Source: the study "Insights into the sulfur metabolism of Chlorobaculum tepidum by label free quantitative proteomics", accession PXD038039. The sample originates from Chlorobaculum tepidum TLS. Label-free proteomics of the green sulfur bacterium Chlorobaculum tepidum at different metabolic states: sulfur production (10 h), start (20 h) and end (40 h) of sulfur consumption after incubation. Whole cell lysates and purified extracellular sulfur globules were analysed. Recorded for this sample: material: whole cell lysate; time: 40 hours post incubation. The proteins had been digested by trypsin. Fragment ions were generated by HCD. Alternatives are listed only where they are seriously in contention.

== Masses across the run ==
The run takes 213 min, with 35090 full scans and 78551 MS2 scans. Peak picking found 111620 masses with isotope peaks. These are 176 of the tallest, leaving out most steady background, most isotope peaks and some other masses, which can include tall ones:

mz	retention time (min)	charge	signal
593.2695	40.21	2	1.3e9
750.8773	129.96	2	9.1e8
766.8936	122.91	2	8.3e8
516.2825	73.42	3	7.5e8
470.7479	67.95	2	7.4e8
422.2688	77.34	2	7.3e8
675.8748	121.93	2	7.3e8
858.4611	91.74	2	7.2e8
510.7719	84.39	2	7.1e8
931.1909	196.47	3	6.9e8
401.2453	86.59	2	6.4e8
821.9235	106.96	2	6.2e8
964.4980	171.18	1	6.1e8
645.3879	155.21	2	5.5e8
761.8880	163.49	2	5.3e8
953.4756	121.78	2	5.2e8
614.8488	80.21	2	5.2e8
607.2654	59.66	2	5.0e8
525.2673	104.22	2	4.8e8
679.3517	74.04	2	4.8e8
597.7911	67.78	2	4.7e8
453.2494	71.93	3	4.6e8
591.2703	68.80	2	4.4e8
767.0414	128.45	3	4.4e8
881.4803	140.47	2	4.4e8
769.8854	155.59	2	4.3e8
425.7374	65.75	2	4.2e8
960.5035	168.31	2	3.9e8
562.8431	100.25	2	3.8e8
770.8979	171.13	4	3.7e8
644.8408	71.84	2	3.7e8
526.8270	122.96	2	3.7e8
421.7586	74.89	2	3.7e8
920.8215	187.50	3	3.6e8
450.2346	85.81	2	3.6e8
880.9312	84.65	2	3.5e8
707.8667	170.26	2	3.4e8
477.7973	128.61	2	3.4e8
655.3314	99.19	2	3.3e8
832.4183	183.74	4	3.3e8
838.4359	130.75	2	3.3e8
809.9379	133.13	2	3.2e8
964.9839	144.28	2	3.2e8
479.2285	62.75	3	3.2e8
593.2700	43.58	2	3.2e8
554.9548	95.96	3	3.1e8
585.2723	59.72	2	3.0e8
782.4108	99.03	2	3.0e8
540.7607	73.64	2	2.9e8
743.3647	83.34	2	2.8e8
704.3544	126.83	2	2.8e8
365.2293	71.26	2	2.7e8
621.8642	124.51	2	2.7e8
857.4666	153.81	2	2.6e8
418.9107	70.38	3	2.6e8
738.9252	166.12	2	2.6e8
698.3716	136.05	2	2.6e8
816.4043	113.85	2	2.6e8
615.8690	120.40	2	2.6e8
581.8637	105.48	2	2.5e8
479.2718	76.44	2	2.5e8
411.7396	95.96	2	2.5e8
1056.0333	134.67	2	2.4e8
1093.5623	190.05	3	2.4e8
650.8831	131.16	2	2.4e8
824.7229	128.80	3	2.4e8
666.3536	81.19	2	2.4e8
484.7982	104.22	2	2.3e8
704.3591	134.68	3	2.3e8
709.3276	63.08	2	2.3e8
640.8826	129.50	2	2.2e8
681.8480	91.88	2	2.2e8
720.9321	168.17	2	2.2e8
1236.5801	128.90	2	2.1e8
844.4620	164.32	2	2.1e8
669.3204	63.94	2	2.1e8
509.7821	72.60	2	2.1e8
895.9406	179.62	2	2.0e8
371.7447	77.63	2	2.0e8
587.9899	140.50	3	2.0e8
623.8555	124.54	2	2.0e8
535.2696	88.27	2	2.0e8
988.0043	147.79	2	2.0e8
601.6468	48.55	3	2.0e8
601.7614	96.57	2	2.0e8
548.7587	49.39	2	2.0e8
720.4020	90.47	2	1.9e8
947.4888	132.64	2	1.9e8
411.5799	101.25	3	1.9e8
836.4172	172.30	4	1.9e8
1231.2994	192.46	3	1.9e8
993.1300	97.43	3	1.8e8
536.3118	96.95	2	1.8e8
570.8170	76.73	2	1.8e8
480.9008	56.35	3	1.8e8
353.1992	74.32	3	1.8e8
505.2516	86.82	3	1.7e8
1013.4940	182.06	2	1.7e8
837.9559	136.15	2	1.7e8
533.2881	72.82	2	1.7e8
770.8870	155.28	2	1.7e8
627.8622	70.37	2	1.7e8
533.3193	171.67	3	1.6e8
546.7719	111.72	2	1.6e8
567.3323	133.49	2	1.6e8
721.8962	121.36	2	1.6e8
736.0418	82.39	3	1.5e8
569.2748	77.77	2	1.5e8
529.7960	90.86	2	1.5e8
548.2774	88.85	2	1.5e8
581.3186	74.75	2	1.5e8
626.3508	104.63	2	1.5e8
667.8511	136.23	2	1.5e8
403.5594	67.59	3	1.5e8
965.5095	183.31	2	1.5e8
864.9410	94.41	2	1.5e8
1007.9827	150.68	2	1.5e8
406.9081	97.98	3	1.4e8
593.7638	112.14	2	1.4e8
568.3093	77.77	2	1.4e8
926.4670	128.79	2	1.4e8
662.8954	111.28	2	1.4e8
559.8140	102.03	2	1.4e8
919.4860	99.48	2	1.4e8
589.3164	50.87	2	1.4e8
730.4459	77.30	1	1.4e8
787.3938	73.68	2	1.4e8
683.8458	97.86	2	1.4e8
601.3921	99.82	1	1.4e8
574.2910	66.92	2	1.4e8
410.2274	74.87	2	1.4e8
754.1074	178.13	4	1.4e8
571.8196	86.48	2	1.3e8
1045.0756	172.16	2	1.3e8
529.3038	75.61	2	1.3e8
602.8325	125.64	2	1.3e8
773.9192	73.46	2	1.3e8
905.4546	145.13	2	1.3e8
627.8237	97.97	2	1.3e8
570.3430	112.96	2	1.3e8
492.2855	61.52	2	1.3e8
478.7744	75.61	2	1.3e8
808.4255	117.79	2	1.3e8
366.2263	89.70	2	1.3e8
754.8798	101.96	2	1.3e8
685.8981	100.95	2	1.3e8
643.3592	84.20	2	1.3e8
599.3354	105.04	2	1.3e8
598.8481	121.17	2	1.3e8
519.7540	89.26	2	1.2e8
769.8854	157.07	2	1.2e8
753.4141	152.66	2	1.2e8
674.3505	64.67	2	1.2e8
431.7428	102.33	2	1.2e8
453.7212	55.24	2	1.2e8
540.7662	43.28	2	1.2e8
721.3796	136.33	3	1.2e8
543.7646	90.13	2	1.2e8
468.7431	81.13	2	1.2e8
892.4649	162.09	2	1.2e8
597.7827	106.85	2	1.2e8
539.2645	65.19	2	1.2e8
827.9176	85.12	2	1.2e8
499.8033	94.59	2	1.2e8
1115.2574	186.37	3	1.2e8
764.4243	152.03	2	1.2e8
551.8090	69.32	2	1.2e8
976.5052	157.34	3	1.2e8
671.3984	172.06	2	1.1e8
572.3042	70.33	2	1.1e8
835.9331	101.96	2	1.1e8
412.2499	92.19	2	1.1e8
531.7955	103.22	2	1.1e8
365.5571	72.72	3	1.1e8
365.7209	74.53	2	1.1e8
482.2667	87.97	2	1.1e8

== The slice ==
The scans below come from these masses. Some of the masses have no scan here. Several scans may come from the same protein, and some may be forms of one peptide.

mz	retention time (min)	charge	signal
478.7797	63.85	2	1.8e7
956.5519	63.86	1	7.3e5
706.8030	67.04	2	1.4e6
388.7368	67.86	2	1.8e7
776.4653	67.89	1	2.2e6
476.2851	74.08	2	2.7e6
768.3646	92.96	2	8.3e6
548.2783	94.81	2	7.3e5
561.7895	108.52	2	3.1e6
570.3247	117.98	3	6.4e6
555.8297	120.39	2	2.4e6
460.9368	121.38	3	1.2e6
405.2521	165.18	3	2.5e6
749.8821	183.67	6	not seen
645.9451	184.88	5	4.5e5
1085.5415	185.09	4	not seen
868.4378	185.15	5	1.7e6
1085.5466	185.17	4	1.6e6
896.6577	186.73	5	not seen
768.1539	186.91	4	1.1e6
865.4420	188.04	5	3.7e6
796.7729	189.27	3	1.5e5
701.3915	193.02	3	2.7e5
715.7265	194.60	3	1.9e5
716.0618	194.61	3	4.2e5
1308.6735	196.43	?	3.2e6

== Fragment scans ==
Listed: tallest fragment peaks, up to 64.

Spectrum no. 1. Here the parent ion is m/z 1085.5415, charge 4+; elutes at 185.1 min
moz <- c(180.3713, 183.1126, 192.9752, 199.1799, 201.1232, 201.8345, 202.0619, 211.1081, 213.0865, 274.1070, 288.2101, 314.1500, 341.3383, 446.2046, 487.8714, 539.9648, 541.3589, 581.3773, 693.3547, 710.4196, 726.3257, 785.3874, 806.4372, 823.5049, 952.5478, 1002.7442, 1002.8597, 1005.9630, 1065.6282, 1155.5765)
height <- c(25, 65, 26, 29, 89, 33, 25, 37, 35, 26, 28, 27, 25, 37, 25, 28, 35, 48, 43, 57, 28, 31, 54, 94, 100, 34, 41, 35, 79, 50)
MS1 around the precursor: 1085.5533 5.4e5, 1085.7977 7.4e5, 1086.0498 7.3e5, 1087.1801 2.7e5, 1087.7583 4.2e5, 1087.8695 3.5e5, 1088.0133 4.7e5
Annotation: 201.12: a2; 211.11: b2-H2O; 213.09: DP internal; 446.20: PSFN internal; 581.38: y5; 710.42: y6; 726.33: b7; 823.50: y7; 952.55: y8; 1065.63: y9
Assignment: EVDPDGIM[+15.9949]N[+0.9840]PGKLEDYEALNHIFTPSFNLLELEAHILK (very weak) or EVDPDGIM[+15.9949]NPGKLEDYEALN[+0.9840]HIFTPSFNLLELEAHILK (very weak) or EVDPDGIM[+15.9949]NPGKLEDYEALNHIFTPSFN[+0.9840]LLELEAHILK (very weak)

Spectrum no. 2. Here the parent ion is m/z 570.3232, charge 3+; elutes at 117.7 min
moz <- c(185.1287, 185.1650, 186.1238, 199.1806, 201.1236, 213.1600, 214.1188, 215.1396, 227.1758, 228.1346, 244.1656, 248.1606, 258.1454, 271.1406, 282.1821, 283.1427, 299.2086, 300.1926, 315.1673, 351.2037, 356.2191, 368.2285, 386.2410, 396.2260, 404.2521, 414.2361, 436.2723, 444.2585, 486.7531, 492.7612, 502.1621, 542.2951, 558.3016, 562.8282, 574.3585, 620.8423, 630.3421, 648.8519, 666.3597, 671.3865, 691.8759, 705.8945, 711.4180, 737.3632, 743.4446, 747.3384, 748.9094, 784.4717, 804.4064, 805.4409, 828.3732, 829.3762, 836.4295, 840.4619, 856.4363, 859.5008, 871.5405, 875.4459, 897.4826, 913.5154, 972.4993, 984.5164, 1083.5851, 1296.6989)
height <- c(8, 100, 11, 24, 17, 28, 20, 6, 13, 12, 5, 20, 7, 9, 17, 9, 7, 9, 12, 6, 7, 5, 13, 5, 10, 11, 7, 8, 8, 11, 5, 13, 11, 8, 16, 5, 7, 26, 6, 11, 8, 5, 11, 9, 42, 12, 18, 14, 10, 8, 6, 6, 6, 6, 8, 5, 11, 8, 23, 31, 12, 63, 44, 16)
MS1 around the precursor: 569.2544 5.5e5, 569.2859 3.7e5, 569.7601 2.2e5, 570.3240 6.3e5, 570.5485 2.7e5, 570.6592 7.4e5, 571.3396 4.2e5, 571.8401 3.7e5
Annotation: 185.17: a2; 201.12: IS internal; 213.16: b2; 214.12: GGV internal; 228.13: LGG internal; 248.16: y2; 258.15: SLG internal; 282.18: b3-H2O; 300.19: b3; 315.17: SLGG internal; 386.24: y4-H2O; 404.25: y4; 492.76: y10²⁺; 542.30: y11²⁺; 574.36: y6; 648.85: y14²⁺; 711.42: y7; 748.91: y16²⁺; 840.46: y8; 897.48: y9; 984.52: y10; 1083.59: y11; 1296.70: y14
Assignment: VISLGGVVSGEHGIGVTK (very strong)

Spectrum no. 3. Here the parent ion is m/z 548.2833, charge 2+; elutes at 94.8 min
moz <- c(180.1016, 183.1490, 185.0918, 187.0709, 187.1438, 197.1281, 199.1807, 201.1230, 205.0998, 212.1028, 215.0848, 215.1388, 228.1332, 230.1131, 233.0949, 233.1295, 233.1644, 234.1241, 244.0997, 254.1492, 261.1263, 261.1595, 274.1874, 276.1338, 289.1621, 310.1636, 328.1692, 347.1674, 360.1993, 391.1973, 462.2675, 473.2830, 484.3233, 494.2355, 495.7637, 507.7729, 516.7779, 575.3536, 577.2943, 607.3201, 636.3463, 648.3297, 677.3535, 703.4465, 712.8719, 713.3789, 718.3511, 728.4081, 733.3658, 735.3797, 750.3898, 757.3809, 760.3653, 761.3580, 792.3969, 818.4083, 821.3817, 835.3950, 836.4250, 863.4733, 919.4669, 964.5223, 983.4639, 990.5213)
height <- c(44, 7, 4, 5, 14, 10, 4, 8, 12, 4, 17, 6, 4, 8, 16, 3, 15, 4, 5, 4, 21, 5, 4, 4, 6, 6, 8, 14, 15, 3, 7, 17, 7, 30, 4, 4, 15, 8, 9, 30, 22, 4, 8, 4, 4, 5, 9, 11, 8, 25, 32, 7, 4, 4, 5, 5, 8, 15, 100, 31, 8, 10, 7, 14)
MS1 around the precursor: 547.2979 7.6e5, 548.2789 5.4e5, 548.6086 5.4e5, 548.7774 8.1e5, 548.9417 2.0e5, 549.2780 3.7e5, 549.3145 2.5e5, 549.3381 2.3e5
Annotation: 205.10: a2; 215.08: b2-H2O; 233.09: b2; 289.16: y2; 310.16: y5-NH3²⁺; 328.17: b3-H2O; 360.20: y3; 391.20: LNY internal; 473.28: y4; 636.35: y5; 733.37: y6-NH3; 750.39: y6; 863.47: y7; 964.52: y8
Assignment: MTLNYLANR (very strong)
Looks chimeric with: LM[+15.9949]TQLFGDR/2 at m/z 548.78, with 261.13: b2; 347.17: y3; 494.24: y4; 607.32: y5; 735.38: y6; 836.43: y7; 983.46: y8

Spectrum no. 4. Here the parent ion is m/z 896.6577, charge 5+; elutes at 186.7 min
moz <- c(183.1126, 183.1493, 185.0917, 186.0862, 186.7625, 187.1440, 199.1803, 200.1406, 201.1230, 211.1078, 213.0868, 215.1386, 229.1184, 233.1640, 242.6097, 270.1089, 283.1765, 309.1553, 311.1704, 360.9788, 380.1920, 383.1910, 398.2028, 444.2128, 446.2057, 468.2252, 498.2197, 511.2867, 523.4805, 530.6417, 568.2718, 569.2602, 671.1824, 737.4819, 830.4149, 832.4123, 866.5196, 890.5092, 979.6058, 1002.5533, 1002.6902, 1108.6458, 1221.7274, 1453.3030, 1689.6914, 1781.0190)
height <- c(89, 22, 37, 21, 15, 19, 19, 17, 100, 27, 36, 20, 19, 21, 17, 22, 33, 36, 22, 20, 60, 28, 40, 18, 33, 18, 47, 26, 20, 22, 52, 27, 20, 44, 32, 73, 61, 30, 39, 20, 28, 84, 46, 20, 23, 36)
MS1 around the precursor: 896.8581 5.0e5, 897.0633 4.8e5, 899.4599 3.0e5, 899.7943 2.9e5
Annotation: 200.14: y3-NH3²⁺; 201.12: a2; 211.11: b2-H2O; 229.12: b2; 270.11: PDG internal; 283.18: PGK internal; 383.19: PDGI internal; 398.20: N[+0.9840]PGK internal; 446.21: PSFN internal; 737.48: y6; 866.52: y7; 890.51: y15²⁺; 979.61: y8; 1108.65: y9; 1221.73: y10
Assignment: EVDPDGIMN[+0.9840]PGKLEDYEALNHIFTPSFNLLELEAHILKR (very weak) or EVDPDGIMNPGKLEDYEALN[+0.9840]HIFTPSFNLLELEAHILKR (very weak) or EVDPDGIMNPGKLEDYEALNHIFTPSFNLLELEAHILKR as its M+1 isotope (very weak)
Deamidation and a 13C precursor both add about 1 Da.

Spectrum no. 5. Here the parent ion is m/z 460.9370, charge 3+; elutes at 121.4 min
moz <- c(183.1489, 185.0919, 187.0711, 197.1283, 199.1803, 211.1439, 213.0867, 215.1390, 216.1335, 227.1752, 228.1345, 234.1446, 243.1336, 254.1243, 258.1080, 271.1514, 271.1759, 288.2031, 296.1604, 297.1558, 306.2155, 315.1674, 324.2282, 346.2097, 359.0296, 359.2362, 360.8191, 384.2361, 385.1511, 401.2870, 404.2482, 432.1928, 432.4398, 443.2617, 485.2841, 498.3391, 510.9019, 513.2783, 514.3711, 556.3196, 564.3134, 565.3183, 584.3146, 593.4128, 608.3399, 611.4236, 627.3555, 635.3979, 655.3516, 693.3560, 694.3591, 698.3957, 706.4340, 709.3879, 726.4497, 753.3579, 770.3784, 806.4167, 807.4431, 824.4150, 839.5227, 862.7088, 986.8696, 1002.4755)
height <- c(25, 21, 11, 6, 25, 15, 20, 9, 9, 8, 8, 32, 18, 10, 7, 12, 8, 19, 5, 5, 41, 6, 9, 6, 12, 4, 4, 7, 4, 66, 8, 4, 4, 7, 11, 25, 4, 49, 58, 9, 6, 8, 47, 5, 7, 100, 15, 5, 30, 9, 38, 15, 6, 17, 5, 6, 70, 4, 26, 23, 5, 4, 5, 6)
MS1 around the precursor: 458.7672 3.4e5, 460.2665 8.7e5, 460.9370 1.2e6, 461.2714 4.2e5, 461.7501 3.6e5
Annotation: 183.15: PL-CO internal; 185.09: DP-CO internal; 187.07: AD internal; 199.18: LL-CO internal; 211.14: PL internal; 213.09: DP internal; 215.14: LE-CO internal; 227.18: LL internal; 243.13: LE internal; 254.12: b2-NH3; 258.11: AAD internal; 271.15: b2; 271.18: y2-NH3; 288.20: y2; 306.22: y5²⁺; 324.23: PLL internal; 384.24: b3; 401.29: y3; 485.28: a4; 513.28: b4; 514.37: y4; 556.32: a5; 584.31: b5; 611.42: y5; 627.36: a6; 655.35: b6; 726.45: y6; 753.36: b7-NH3; 770.38: b7
Assignment: NRLEAADPLLLR (very strong)

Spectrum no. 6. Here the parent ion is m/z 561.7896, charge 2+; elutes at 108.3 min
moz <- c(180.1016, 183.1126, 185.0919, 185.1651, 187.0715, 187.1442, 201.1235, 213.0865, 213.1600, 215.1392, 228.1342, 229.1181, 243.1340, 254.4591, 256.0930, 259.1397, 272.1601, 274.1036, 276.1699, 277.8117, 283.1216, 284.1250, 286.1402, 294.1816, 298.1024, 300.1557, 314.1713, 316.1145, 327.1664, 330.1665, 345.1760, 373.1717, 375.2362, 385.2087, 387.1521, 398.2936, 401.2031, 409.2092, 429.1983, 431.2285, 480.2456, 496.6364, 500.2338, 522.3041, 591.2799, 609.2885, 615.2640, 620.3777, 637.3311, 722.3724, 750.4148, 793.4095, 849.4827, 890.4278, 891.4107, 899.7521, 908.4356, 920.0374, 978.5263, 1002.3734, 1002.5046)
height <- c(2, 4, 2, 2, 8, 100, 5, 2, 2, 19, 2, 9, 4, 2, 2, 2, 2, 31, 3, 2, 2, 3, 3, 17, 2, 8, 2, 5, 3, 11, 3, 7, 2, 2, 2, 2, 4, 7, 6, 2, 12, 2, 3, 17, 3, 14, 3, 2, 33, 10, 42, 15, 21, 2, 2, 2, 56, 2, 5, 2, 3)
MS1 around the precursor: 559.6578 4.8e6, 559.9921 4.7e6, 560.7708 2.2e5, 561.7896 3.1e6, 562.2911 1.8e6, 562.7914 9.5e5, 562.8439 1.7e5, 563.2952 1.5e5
Annotation: 187.07: DA internal; 187.14: a2; 201.12: LD-CO internal; 215.14: b2; 229.12: LD internal; 243.13: IE internal; 276.17: y2-H2O; 294.18: y2; 298.10: EAD-H2O internal; 300.16: LDA internal; 314.17: AIE internal; 316.11: EAD internal; 330.17: b3; 385.21: AIEA internal; 401.20: b4; 409.21: y3; 429.20: DAIE internal; 480.25: y4; 591.28: y5-H2O; 609.29: y5; 722.37: y6; 793.41: y7; 890.43: y8-H2O; 891.41: y8-NH3; 908.44: y8
Assignment: TLDAIEADFK (very strong)

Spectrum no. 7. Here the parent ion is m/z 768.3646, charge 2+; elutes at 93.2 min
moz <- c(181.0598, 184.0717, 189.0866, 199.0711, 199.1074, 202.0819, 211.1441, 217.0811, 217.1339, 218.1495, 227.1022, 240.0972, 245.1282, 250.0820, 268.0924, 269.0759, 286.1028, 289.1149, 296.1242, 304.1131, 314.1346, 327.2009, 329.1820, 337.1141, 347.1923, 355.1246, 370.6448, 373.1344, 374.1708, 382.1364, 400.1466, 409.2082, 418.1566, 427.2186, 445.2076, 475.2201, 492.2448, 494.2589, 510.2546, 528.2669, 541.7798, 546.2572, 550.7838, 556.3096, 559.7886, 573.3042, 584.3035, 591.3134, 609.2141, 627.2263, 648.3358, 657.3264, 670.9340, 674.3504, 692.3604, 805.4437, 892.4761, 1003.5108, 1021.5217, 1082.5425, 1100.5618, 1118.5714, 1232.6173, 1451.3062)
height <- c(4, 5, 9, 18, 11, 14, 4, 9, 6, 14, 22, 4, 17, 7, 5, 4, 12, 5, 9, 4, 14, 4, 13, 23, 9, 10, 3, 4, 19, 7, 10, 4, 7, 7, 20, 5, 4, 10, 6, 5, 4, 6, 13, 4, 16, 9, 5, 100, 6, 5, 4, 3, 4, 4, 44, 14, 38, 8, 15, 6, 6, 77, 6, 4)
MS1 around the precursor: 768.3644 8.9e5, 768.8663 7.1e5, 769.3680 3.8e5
Annotation: 184.07: SN-H2O internal; 189.09: a2; 199.07: b2-H2O; 199.11: TP internal; 202.08: SN internal; 217.08: b2; 217.13: PF-CO internal; 218.15: y2; 227.10: PE internal; 245.13: PF internal; 286.10: b3-H2O; 289.11: SSN internal; 296.12: PES-H2O internal; 304.11: b3; 314.13: PES internal; 329.18: y3-H2O; 347.19: y3; 374.17: PFE internal; 400.15: b4-H2O; 418.16: b4; 427.22: PESL internal; 445.21: PFEA internal; 475.22: TPFE internal; 494.26: y4; 528.27: PESLT internal; 550.78: y10-H2O²⁺; 559.79: y10²⁺; 573.30: y5-H2O; 591.31: y5; 627.23: b6-NH3; 674.35: y6-H2O; 692.36: y6; 805.44: y7; 892.48: y8; 1003.51: y9-H2O; 1021.52: y9; 1100.56: y10-H2O; 1118.57: y10; 1232.62: y11
Assignment: ESSNPESLTPFEAK (very strong)

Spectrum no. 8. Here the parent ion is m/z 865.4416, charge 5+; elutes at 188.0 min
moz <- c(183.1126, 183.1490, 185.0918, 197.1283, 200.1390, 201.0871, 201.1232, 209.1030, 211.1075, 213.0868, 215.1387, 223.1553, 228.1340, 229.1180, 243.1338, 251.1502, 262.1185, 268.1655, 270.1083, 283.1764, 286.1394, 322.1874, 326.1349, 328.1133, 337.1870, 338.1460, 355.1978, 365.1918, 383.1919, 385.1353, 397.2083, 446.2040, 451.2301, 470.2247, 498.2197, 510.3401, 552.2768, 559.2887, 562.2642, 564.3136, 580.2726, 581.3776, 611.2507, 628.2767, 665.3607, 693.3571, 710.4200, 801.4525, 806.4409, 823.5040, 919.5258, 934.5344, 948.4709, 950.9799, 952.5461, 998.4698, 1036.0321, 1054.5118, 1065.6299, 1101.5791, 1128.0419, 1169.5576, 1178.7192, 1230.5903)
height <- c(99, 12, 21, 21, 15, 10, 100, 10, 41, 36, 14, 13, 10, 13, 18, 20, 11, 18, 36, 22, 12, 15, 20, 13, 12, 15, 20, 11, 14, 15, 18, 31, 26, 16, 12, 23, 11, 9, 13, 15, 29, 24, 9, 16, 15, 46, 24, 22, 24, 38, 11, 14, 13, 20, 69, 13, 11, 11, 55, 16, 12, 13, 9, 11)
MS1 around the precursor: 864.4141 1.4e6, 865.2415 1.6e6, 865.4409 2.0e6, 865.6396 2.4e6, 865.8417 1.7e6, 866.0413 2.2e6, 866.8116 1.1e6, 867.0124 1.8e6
Annotation: 201.12: a2; 211.11: b2-H2O; 229.12: b2; 270.11: PDG internal; 283.18: PGK internal; 286.14: DGI internal; 322.19: AHI internal; 326.13: b3-H2O; 328.11: DPD internal; 338.15: EAH internal; 365.19: LNH internal; 383.19: PDGI internal; 385.14: DPDG internal; 446.20: PSFN internal; 451.23: LEAH internal; 510.34: y4; 559.29: PSFNL internal; 581.38: y5; 628.28: PDGIMN internal; 710.42: y6; 823.50: y7; 934.53: y8-H2O; 952.55: y8; 1065.63: y9; 1178.72: y10
Assignment: EVDPDGIMNPGKLEDYEALNHIFTPSFNLLELEAHILK as its M+1 isotope (weak)

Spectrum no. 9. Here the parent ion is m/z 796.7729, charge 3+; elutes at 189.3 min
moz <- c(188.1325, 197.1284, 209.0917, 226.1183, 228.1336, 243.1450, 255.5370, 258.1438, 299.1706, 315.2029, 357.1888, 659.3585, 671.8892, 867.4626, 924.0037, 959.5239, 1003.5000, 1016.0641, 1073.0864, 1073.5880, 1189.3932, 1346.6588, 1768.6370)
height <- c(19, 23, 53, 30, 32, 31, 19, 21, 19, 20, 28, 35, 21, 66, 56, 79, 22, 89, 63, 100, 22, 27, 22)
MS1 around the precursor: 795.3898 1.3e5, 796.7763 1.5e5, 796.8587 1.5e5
Annotation: 226.12: b2-NH3; 228.13: NL internal; 243.15: b2; 258.14: IGS internal; 299.17: NLA internal; 357.19: b3; 659.36: y5; 867.46: y15²⁺; 924.00: y16²⁺; 959.52: y17²⁺; 1016.06: y18²⁺; 1073.09: y19²⁺; 1073.59: y19²⁺+i; 1346.66: y11-NH3
Assignment: NKNLAIGSLIEALLYDAQRER as its M+1 isotope (strong)

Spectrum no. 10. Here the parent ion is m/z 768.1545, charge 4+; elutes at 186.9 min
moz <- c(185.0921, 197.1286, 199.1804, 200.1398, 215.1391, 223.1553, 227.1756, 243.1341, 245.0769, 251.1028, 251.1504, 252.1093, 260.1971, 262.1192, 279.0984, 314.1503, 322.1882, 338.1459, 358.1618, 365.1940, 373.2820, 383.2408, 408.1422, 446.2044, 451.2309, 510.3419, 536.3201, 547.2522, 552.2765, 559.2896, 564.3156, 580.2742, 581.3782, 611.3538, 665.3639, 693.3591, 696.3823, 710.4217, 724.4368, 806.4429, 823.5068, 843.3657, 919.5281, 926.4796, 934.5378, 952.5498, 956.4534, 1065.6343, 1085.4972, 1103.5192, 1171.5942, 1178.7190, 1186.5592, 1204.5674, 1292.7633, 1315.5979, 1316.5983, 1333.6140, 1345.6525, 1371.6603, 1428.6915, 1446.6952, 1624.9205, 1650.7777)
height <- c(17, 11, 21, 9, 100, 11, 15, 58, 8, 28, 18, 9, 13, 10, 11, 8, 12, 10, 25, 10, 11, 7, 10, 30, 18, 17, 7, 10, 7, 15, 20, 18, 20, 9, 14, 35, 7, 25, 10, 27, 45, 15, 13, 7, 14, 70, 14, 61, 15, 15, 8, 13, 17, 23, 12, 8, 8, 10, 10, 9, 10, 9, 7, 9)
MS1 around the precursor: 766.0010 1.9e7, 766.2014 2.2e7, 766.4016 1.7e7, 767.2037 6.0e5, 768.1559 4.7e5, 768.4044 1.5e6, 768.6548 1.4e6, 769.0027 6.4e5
Annotation: 185.09: PS internal; 199.18: LL-CO internal; 215.14: a2; 223.16: HI-CO internal; 227.18: LL internal; 243.13: b2; 245.08: ED internal; 251.10: DY-CO internal; 251.15: HI internal; 252.11: NH internal; 260.20: y2; 262.12: FN internal; 279.10: DY internal; 322.19: AHI internal; 338.15: EAH internal; 358.16: b3; 365.19: LNH internal; 373.28: y3; 408.14: EDY internal; 446.20: PSFN internal; 451.23: LEAH internal; 510.34: y4; 559.29: PSFNL internal; 581.38: y5; 710.42: y6; 823.51: y7; 934.54: y8-H2O; 952.55: y8; 1065.63: y9; 1085.50: b9; 1171.59: b20-H2O²⁺; 1178.72: y10; 1292.76: y11; 1345.65: b11; 1428.69: b12-H2O; 1446.70: b12
Assignment: LEDYEALNHIFTPSFNLLELEAHILK (very strong)

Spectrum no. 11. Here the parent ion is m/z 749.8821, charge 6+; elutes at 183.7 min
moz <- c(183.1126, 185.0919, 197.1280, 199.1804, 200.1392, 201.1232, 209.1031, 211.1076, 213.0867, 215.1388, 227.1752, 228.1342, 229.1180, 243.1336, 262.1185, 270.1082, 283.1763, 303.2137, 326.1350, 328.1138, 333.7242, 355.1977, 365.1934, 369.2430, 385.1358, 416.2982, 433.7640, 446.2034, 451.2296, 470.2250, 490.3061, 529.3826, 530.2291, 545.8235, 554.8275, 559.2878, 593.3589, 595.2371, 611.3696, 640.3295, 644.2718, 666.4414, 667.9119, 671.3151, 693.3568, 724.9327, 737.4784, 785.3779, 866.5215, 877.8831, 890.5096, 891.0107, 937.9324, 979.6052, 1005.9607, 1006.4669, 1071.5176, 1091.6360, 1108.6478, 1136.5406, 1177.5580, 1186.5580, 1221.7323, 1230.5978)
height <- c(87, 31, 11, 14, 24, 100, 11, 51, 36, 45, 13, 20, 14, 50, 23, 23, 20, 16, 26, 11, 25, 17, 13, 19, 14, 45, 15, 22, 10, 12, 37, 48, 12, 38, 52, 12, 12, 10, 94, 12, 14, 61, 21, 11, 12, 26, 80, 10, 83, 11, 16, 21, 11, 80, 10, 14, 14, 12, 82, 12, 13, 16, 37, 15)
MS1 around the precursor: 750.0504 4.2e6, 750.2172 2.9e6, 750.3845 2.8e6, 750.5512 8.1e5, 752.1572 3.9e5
Annotation: 185.09: PS internal; 199.18: LL-CO internal; 200.14: y3-NH3²⁺; 201.12: a2; 209.10: AH internal; 211.11: b2-H2O; 213.09: DP internal; 215.14: LE-CO internal; 227.18: LL internal; 228.13: LN internal; 229.12: b2; 243.13: LE internal; 262.12: FN internal; 270.11: PDG internal; 283.18: PGK internal; 303.21: y2; 326.14: b3-H2O; 328.11: DPD internal; 333.72: y5²⁺; 365.19: LNH internal; 369.24: y6²⁺; 385.14: DPDG internal; 416.30: y3; 433.76: y7²⁺; 446.20: PSFN internal; 451.23: LEAH internal; 490.31: y8²⁺; 529.38: y4; 530.23: PDGIM[+15.9949] internal; 545.82: y9-H2O²⁺; 554.83: y9²⁺; 559.29: PSFNL internal; 595.24: b6-H2O; 611.37: y10²⁺; 640.33: PGKLED internal; 644.27: PDGIM[+15.9949]N internal; 666.44: y5; 667.91: y11²⁺; 724.93: y12²⁺; 737.48: y6; 866.52: y7; 890.51: y15²⁺; 891.01: y15²⁺+i; 979.61: y8; 1108.65: y9; 1221.73: y10
Assignment: EVDPDGIM[+15.9949]NPGKLEDYEALNHIFTPSFNLLELEAHILKR (strong)

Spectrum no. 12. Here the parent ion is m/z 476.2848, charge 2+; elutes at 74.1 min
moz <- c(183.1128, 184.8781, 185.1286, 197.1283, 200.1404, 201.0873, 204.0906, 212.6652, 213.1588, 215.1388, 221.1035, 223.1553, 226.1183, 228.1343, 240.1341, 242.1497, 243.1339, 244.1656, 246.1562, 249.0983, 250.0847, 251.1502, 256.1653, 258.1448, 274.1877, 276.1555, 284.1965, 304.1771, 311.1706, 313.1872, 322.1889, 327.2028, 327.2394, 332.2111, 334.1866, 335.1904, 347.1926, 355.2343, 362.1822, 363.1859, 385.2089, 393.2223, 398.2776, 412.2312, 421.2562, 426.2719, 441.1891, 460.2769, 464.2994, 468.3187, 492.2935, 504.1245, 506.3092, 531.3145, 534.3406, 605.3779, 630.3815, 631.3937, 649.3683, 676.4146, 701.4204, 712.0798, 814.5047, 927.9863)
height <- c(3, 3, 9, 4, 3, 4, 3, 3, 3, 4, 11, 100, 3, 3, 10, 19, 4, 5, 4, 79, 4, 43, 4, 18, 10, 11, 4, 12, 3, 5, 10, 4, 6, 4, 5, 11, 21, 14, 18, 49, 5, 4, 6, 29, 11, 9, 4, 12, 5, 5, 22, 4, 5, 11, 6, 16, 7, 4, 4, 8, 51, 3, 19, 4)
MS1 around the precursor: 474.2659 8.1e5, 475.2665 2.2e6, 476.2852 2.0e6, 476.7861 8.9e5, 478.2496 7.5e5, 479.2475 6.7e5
Annotation: 185.13: IA internal; 201.09: AE internal; 223.16: a2; 242.15: AVA internal; 251.15: b2; 256.17: ALA internal; 258.14: y2-H2O; 276.16: y2; 284.20: IAV internal; 304.18: b3-H2O; 322.19: b3; 347.19: y3; 355.23: IAVA internal; 385.21: ALAE internal; 421.26: b4; 460.28: y4; 464.30: a5; 492.29: b5; 531.31: y5; 605.38: b6; 630.38: y6; 676.41: b7; 701.42: y7; 814.50: y8
Assignment: HIAVALAEK (very strong)

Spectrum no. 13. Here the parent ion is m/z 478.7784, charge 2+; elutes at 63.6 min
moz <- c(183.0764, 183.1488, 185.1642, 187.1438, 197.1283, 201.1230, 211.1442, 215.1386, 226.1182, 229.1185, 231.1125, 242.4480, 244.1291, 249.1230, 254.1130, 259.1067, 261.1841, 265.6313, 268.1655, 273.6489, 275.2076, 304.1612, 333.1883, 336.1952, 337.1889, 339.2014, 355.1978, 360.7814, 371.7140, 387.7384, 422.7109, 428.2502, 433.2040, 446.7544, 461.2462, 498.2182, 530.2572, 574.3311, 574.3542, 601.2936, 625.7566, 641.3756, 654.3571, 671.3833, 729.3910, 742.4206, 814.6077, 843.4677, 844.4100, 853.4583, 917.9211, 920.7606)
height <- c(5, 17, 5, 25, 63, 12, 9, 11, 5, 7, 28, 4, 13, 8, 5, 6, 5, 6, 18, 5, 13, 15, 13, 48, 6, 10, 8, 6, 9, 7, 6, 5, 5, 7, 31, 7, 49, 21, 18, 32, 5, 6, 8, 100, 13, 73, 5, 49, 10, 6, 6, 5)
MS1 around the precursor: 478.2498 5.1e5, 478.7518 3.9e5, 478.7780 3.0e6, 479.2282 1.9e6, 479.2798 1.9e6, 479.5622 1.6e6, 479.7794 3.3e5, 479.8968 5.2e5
Annotation: 183.15: PL-CO internal; 187.14: a2; 197.13: b2-H2O; 211.14: PL internal; 215.14: b2; 268.17: b3-H2O; 333.19: y3; 336.20: y6²⁺; 339.20: PLQ internal; 371.71: y7²⁺; 461.25: y4; 574.33: y5; 654.36: y6-NH3; 671.38: y6; 742.42: y7; 843.47: y8
Assignment: ITAPLQASR (very strong)
Looks chimeric with: EFSDIDKAPEER/3 at m/z 479.23, with 304.16: y2; 433.20: y3; 530.26: y4; 601.29: y5; 729.39: y6; 844.41: y7

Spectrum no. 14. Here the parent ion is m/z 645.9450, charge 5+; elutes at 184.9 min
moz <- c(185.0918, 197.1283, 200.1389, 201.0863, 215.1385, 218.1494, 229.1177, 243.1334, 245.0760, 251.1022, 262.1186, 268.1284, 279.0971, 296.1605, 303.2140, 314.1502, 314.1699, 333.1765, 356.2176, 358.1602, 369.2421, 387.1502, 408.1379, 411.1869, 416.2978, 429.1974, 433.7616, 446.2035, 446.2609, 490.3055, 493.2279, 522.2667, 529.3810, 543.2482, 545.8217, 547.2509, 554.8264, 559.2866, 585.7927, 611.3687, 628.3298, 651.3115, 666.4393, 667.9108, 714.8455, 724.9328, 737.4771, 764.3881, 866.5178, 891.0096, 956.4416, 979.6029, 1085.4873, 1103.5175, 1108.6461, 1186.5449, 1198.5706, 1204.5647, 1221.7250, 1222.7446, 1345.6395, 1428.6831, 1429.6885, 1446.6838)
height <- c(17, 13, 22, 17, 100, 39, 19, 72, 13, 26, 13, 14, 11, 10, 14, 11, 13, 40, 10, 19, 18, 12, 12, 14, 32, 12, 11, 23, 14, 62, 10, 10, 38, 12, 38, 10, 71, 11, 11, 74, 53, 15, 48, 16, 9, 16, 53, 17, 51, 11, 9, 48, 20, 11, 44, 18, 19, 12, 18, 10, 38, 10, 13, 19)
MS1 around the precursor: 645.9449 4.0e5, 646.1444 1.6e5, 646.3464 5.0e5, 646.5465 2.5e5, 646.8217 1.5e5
Relative to scan 10, this peptide measures about 156.10 Da heavier. The peaks in common include scan 10's b2, b3, b9, b11 and b12. Shifted by that mass: scan 10's y2 to 416.30 (y3 here), y3 to 529.38 (y4 here), y4 to 666.44 (y5 here), y5 to 737.48 (y6 here), y6 to 866.52 (y7 here).
Annotation: 185.09: PS internal; 200.14: y3-NH3²⁺; 201.09: EA internal; 215.14: a2; 243.13: b2; 245.08: ED internal; 251.10: DY-CO internal; 262.12: FN internal; 279.10: DY internal; 296.16: EAL-H2O internal; 303.21: y2; 314.17: EAL internal; 356.22: LLE internal; 358.16: b3; 369.24: y6²⁺; 408.14: EDY internal; 416.30: y3; 433.76: y7²⁺; 446.20: PSFN internal; 490.31: y8²⁺; 529.38: y4; 543.25: b9²⁺; 545.82: y9-H2O²⁺; 554.83: y9²⁺; 559.29: PSFNL internal; 611.37: y10²⁺; 666.44: y5; 667.91: y11²⁺; 714.85: b12-H2O²⁺; 724.93: y12²⁺; 737.48: y6; 866.52: y7; 979.60: y8; 1085.49: b9; 1108.65: y9; 1198.57: b10; 1221.73: y10; 1345.64: b11; 1428.68: b12-H2O; 1429.69: b12-H2O+i; 1446.68: b12
Assignment: LEDYEALNHIFTPSFNLLELEAHILKR (very strong)

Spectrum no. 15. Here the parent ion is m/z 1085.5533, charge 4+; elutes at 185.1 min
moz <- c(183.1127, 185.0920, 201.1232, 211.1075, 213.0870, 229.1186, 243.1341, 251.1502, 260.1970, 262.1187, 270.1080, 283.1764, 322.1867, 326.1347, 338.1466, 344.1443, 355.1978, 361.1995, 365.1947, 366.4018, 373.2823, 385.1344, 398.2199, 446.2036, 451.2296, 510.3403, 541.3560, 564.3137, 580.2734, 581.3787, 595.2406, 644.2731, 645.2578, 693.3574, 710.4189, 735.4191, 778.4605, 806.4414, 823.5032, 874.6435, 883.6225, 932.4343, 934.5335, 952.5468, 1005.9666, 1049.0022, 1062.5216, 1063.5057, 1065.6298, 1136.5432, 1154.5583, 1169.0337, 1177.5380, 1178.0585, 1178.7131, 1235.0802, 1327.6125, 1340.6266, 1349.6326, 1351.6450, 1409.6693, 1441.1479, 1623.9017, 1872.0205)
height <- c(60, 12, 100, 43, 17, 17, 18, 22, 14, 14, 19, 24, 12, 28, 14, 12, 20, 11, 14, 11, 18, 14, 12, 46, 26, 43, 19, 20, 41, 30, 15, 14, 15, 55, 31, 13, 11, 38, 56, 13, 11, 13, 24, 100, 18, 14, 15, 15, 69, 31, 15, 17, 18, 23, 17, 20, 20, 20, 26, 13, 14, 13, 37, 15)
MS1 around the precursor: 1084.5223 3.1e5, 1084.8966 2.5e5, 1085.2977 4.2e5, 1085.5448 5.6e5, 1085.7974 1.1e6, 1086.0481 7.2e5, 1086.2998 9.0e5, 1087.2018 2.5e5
Annotation: 185.09: PS internal; 201.12: a2; 211.11: b2-H2O; 213.09: DP internal; 229.12: b2; 243.13: LE internal; 251.15: HI internal; 260.20: y2; 262.12: FN internal; 270.11: PDG internal; 283.18: PGK internal; 322.19: AHI internal; 326.13: b3-H2O; 338.15: EAH internal; 344.14: b3; 365.19: LNH internal; 373.28: y3; 385.13: DPDG internal; 398.22: HIF internal; 446.20: PSFN internal; 451.23: LEAH internal; 510.34: y4; 581.38: y5; 595.24: b6-H2O; 644.27: PDGIM[+15.9949]N internal; 710.42: y6; 823.50: y7; 934.53: y8-H2O; 952.55: y8; 1065.63: y9; 1177.54: b21²⁺; 1178.71: y10; 1349.63: b24-NH3²⁺; 1623.90: y14; 1872.02: y16
Assignment: EVDPDGIM[+15.9949]NPGKLEDYEALNHIFTPSFNLLELEAHILK as its M+1 isotope (moderate) or EVDPDGIMNP[+15.9949]GKLEDYEALNHIFTPSFNLLELEAHILK as its M+1 isotope (very weak)
Positional isomers that this scan does not fully resolve.

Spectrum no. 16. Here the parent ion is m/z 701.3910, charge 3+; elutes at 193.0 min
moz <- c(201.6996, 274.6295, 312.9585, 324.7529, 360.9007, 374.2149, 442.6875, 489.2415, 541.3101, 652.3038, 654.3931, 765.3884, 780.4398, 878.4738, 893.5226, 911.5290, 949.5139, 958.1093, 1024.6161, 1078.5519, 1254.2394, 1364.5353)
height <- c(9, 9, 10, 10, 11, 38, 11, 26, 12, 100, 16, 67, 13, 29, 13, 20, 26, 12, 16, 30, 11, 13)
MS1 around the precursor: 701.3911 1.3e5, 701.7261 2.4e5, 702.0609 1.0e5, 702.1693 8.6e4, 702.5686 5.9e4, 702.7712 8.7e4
Annotation: 374.21: y3; 489.24: y4; 541.31: b5; 652.30: y5; 654.39: b6; 765.39: y6; 780.44: b8-H2O; 878.47: y7; 893.52: b9-H2O; 911.53: b9; 949.51: y8; 1024.62: b10; 1078.55: y9
Assignment: NKNLAIGSLIEALLYDAQR (very strong)

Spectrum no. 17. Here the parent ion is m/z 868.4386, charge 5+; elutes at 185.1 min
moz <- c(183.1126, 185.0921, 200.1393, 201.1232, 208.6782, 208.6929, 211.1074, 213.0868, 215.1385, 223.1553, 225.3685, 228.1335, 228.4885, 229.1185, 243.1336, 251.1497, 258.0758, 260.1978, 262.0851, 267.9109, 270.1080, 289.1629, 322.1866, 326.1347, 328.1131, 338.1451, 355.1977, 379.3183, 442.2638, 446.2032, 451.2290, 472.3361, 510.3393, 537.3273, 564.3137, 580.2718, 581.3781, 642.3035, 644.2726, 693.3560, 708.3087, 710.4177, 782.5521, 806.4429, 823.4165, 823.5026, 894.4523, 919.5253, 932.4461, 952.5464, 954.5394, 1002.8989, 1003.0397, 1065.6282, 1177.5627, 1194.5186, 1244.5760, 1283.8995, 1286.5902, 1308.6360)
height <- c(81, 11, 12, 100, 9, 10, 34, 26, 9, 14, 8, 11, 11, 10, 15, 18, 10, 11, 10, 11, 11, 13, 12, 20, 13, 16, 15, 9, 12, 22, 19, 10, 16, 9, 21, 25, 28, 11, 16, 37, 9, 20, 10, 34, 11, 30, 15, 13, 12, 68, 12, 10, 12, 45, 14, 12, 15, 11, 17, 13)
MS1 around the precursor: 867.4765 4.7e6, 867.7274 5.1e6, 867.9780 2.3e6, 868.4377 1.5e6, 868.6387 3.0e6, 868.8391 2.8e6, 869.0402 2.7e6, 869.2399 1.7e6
Relative to scan 11, this peptide measures about 156.09 Da lighter. The peaks in common include scan 11's b2. Moved by the same mass: that scan's y3 to 260.20 (y2 here), y5 to 510.34 (y4 here), y6 to 581.38 (y5 here), y7 to 710.42 (y6 here), y8 to 823.50 (y7 here).
Annotation: 201.12: a2; 211.11: b2-H2O; 229.12: b2; 260.20: y2; 270.11: PDG internal; 322.19: AHI internal; 326.13: b3-H2O; 328.11: DPD internal; 338.15: EAH internal; 446.20: PSFN internal; 451.23: LEAH internal; 510.34: y4; 581.38: y5; 644.27: PDGIM[+15.9949]N internal; 710.42: y6; 823.50: y7; 952.55: y8; 1065.63: y9
Assignment: EVDPDGIM[+15.9949]NPGKLEDYEALNHIFTPSFNLLELEAHILK (weak)

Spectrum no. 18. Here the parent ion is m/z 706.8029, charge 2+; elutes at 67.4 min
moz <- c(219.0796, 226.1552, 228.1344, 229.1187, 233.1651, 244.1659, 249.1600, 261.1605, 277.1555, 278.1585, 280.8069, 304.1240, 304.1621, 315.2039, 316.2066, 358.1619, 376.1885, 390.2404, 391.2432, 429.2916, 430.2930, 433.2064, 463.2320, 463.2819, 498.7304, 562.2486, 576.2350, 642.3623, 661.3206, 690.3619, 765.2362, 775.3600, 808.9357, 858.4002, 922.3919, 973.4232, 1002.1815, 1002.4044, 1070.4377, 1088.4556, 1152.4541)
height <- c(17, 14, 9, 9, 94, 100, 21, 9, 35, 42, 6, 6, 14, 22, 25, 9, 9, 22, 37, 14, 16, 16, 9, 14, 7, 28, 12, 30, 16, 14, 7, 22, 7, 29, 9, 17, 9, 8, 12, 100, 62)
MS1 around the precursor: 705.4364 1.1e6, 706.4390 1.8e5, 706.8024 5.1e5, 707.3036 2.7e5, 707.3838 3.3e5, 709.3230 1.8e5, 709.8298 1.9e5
Annotation: 233.17: a2; 261.16: b2; 304.16: y2; 358.16: VEE internal; 376.19: b3; 433.21: y3; 562.25: y4; 661.32: y5; 775.36: y6; 858.40: y7-CH4SO; 922.39: y7; 973.42: y8-CH4SO; 1088.46: y9-CH4SO; 1152.45: y9
Assignment: FIDDM[+15.9949]NVEEER (very strong)

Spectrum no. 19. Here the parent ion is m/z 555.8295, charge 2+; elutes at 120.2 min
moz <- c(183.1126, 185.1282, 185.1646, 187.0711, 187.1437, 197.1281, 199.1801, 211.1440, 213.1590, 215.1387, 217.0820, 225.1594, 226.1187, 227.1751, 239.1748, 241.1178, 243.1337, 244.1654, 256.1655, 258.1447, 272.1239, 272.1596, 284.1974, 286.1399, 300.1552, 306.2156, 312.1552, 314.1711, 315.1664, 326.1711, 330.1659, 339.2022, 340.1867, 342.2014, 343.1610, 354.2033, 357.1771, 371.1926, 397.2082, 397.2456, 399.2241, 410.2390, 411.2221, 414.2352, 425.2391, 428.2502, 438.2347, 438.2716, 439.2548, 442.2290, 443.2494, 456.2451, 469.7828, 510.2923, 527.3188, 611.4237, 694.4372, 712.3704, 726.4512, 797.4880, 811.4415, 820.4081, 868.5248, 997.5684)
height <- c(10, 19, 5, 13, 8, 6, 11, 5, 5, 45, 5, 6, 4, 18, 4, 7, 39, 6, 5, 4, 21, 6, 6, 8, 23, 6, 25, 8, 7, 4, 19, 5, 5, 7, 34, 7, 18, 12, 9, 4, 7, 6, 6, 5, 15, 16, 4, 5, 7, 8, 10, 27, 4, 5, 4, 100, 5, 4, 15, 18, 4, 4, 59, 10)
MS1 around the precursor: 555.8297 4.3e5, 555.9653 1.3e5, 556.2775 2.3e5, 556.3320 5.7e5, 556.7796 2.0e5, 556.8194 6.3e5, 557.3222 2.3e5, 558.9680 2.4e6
Against scan 5, this peptide measures about 270.14 Da lighter. Recurring here: that scan's y5, y5²⁺ and y6. Moved by the same mass: that scan's b4 to 243.13 (b2 here), b5 to 314.17 (b3 here).
Annotation: 215.14: a2; 243.13: b2; 272.12: EAA internal; 306.22: y5²⁺; 314.17: b3; 326.17: DPL internal; 397.21: ADPL internal; 439.25: DPLL internal; 611.42: y5; 726.45: y6; 797.49: y7; 868.52: y8; 997.57: y9
Assignment: LEAADPLLLR (very strong)

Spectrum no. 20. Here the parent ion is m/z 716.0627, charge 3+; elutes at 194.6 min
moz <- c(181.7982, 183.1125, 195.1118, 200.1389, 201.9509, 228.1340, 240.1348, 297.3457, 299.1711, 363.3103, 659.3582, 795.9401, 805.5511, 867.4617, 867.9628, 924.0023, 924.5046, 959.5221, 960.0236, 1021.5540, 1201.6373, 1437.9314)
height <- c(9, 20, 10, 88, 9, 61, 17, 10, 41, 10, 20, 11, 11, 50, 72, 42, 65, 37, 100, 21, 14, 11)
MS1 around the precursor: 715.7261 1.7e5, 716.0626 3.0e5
Annotation: 200.14: a2; 228.13: b2; 299.17: b3; 659.36: y5; 867.46: y15²⁺; 867.96: y15²⁺+i; 924.00: y16²⁺; 924.50: y16²⁺+i; 959.52: y17²⁺; 960.02: y17²⁺+i
Assignment: NLAIGSLIEALLYDAQRER as its M+1 isotope (weak)

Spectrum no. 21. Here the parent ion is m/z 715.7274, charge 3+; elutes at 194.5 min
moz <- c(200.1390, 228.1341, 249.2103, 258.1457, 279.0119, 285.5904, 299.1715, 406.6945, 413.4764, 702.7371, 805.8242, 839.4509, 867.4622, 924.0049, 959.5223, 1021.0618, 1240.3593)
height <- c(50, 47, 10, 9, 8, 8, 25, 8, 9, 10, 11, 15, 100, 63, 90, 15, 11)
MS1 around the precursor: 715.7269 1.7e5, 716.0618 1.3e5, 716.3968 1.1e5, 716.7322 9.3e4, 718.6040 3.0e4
Annotation: 200.14: a2; 228.13: b2; 258.15: IGS internal; 299.17: b3; 867.46: y15²⁺; 924.00: y16²⁺; 959.52: y17²⁺
Assignment: NLAIGSLIEALLYDAQRER (weak)

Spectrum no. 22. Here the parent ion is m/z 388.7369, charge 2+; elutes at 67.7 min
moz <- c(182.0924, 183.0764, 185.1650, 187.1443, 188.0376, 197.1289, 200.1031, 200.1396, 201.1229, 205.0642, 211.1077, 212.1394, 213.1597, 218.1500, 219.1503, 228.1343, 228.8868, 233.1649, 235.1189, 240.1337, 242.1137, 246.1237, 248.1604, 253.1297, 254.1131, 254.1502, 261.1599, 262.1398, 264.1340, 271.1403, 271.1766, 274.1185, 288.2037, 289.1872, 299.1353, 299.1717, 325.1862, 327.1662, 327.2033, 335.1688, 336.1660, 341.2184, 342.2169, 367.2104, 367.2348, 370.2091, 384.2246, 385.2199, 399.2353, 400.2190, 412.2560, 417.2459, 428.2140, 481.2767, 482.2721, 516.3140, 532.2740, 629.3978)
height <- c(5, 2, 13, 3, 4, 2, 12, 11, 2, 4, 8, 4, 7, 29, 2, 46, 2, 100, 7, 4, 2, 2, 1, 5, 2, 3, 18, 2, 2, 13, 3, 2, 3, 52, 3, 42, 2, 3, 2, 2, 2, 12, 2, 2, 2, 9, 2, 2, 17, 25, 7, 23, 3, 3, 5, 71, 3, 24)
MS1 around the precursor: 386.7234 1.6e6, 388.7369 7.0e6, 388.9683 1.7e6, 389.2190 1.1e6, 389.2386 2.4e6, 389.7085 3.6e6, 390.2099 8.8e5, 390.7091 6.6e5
Annotation: 185.17: LV-CO internal; 200.10: QA internal; 200.14: y2-H2O; 201.12: y2-NH3; 213.16: LV internal; 218.15: y2; 228.13: VQ internal; 233.16: a2; 261.16: b2; 271.14: QAA internal; 271.18: y3-H2O; 289.19: y3; 299.17: VQA internal; 341.22: LVQ internal; 342.22: b3-H2O; 370.21: VQAA internal; 399.24: y4-H2O; 400.22: y4-NH3; 412.26: LVQA internal; 417.25: y4; 516.31: y5; 629.40: y6
Assignment: FLVQAAK (very strong)

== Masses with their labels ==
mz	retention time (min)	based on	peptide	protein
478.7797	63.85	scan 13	ITAPLQASR	Oxidoreductase, FAD-binding (Q8KDB5)
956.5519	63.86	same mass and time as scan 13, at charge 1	ITAPLQASR	Oxidoreductase, FAD-binding (Q8KDB5)
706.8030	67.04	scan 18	FIDDM[+15.9949]NVEEER	Oxidoreductase, FAD-binding (Q8KDB5)
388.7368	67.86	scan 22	FLVQAAK	Oxidoreductase, FAD-binding (Q8KDB5)
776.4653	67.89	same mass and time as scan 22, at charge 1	FLVQAAK	Oxidoreductase, FAD-binding (Q8KDB5)
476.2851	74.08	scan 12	HIAVALAEK	Oxidoreductase, FAD-binding (Q8KDB5)
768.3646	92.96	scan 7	ESSNPESLTPFEAK	Oxidoreductase, FAD-binding (Q8KDB5)
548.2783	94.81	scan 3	MTLNYLANR	Oxidoreductase, FAD-binding (Q8KDB5)
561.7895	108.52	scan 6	TLDAIEADFK	Oxidoreductase, FAD-binding (Q8KDB5)
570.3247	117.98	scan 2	VISLGGVVSGEHGIGVTK	Oxidoreductase, FAD-binding (Q8KDB5)
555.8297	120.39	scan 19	LEAADPLLLR	Oxidoreductase, FAD-binding (Q8KDB5)
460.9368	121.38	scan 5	NRLEAADPLLLR	Oxidoreductase, FAD-binding (Q8KDB5)
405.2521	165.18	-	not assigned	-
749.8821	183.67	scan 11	EVDPDGIM[+15.9949]NPGKLEDYEALNHIFTPSFNLLELEAHILKR	Oxidoreductase, FAD-binding (Q8KDB5)
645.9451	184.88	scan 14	LEDYEALNHIFTPSFNLLELEAHILKR	Oxidoreductase, FAD-binding (Q8KDB5)
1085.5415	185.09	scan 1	EVDPDGIM[+15.9949]N[+0.9840]PGKLEDYEALNHIFTPSFNLLELEAHILK (only a guess)	Oxidoreductase, FAD-binding (Q8KDB5), if the peptide is right
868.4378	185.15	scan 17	EVDPDGIM[+15.9949]NPGKLEDYEALNHIFTPSFNLLELEAHILK (uncertain)	Oxidoreductase, FAD-binding (Q8KDB5), if the peptide is right
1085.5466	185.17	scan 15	EVDPDGIM[+15.9949]NPGKLEDYEALNHIFTPSFNLLELEAHILK as its M+1 isotope (site uncertain)	Oxidoreductase, FAD-binding (Q8KDB5)
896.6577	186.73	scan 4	EVDPDGIMN[+0.9840]PGKLEDYEALNHIFTPSFNLLELEAHILKR (only a guess)	Oxidoreductase, FAD-binding (Q8KDB5), if the peptide is right
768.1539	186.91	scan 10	LEDYEALNHIFTPSFNLLELEAHILK	Oxidoreductase, FAD-binding (Q8KDB5)
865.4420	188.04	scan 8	EVDPDGIMNPGKLEDYEALNHIFTPSFNLLELEAHILK as its M+1 isotope (uncertain)	Oxidoreductase, FAD-binding (Q8KDB5), if the peptide is right
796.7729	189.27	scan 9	NKNLAIGSLIEALLYDAQRER as its M+1 isotope	Oxidoreductase, FAD-binding (Q8KDB5)
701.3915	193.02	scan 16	NKNLAIGSLIEALLYDAQR	Oxidoreductase, FAD-binding (Q8KDB5)
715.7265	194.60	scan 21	NLAIGSLIEALLYDAQRER (uncertain)	Oxidoreductase, FAD-binding (Q8KDB5), if the peptide is right
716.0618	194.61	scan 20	NLAIGSLIEALLYDAQRER as its M+1 isotope (uncertain)	Oxidoreductase, FAD-binding (Q8KDB5), if the peptide is right
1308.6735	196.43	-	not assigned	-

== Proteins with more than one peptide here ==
- Scans 2, 3, 5, 6, 7, 9, 10, 11, 12, 13, 14, 15, 16, 18, 19 and 22: 16 peptides of Oxidoreductase, FAD-binding (CT1139, Q8KDB5). These scans cover residues 490-500, 516-529, 542-553, 575-584, 632-649, 667-705, 743-763, 821-829, 855-863, 1130-1138 and 1148-1154 of its 1160 residues. Scans 1, 4, 8, 17, 20 and 21 may belong here too.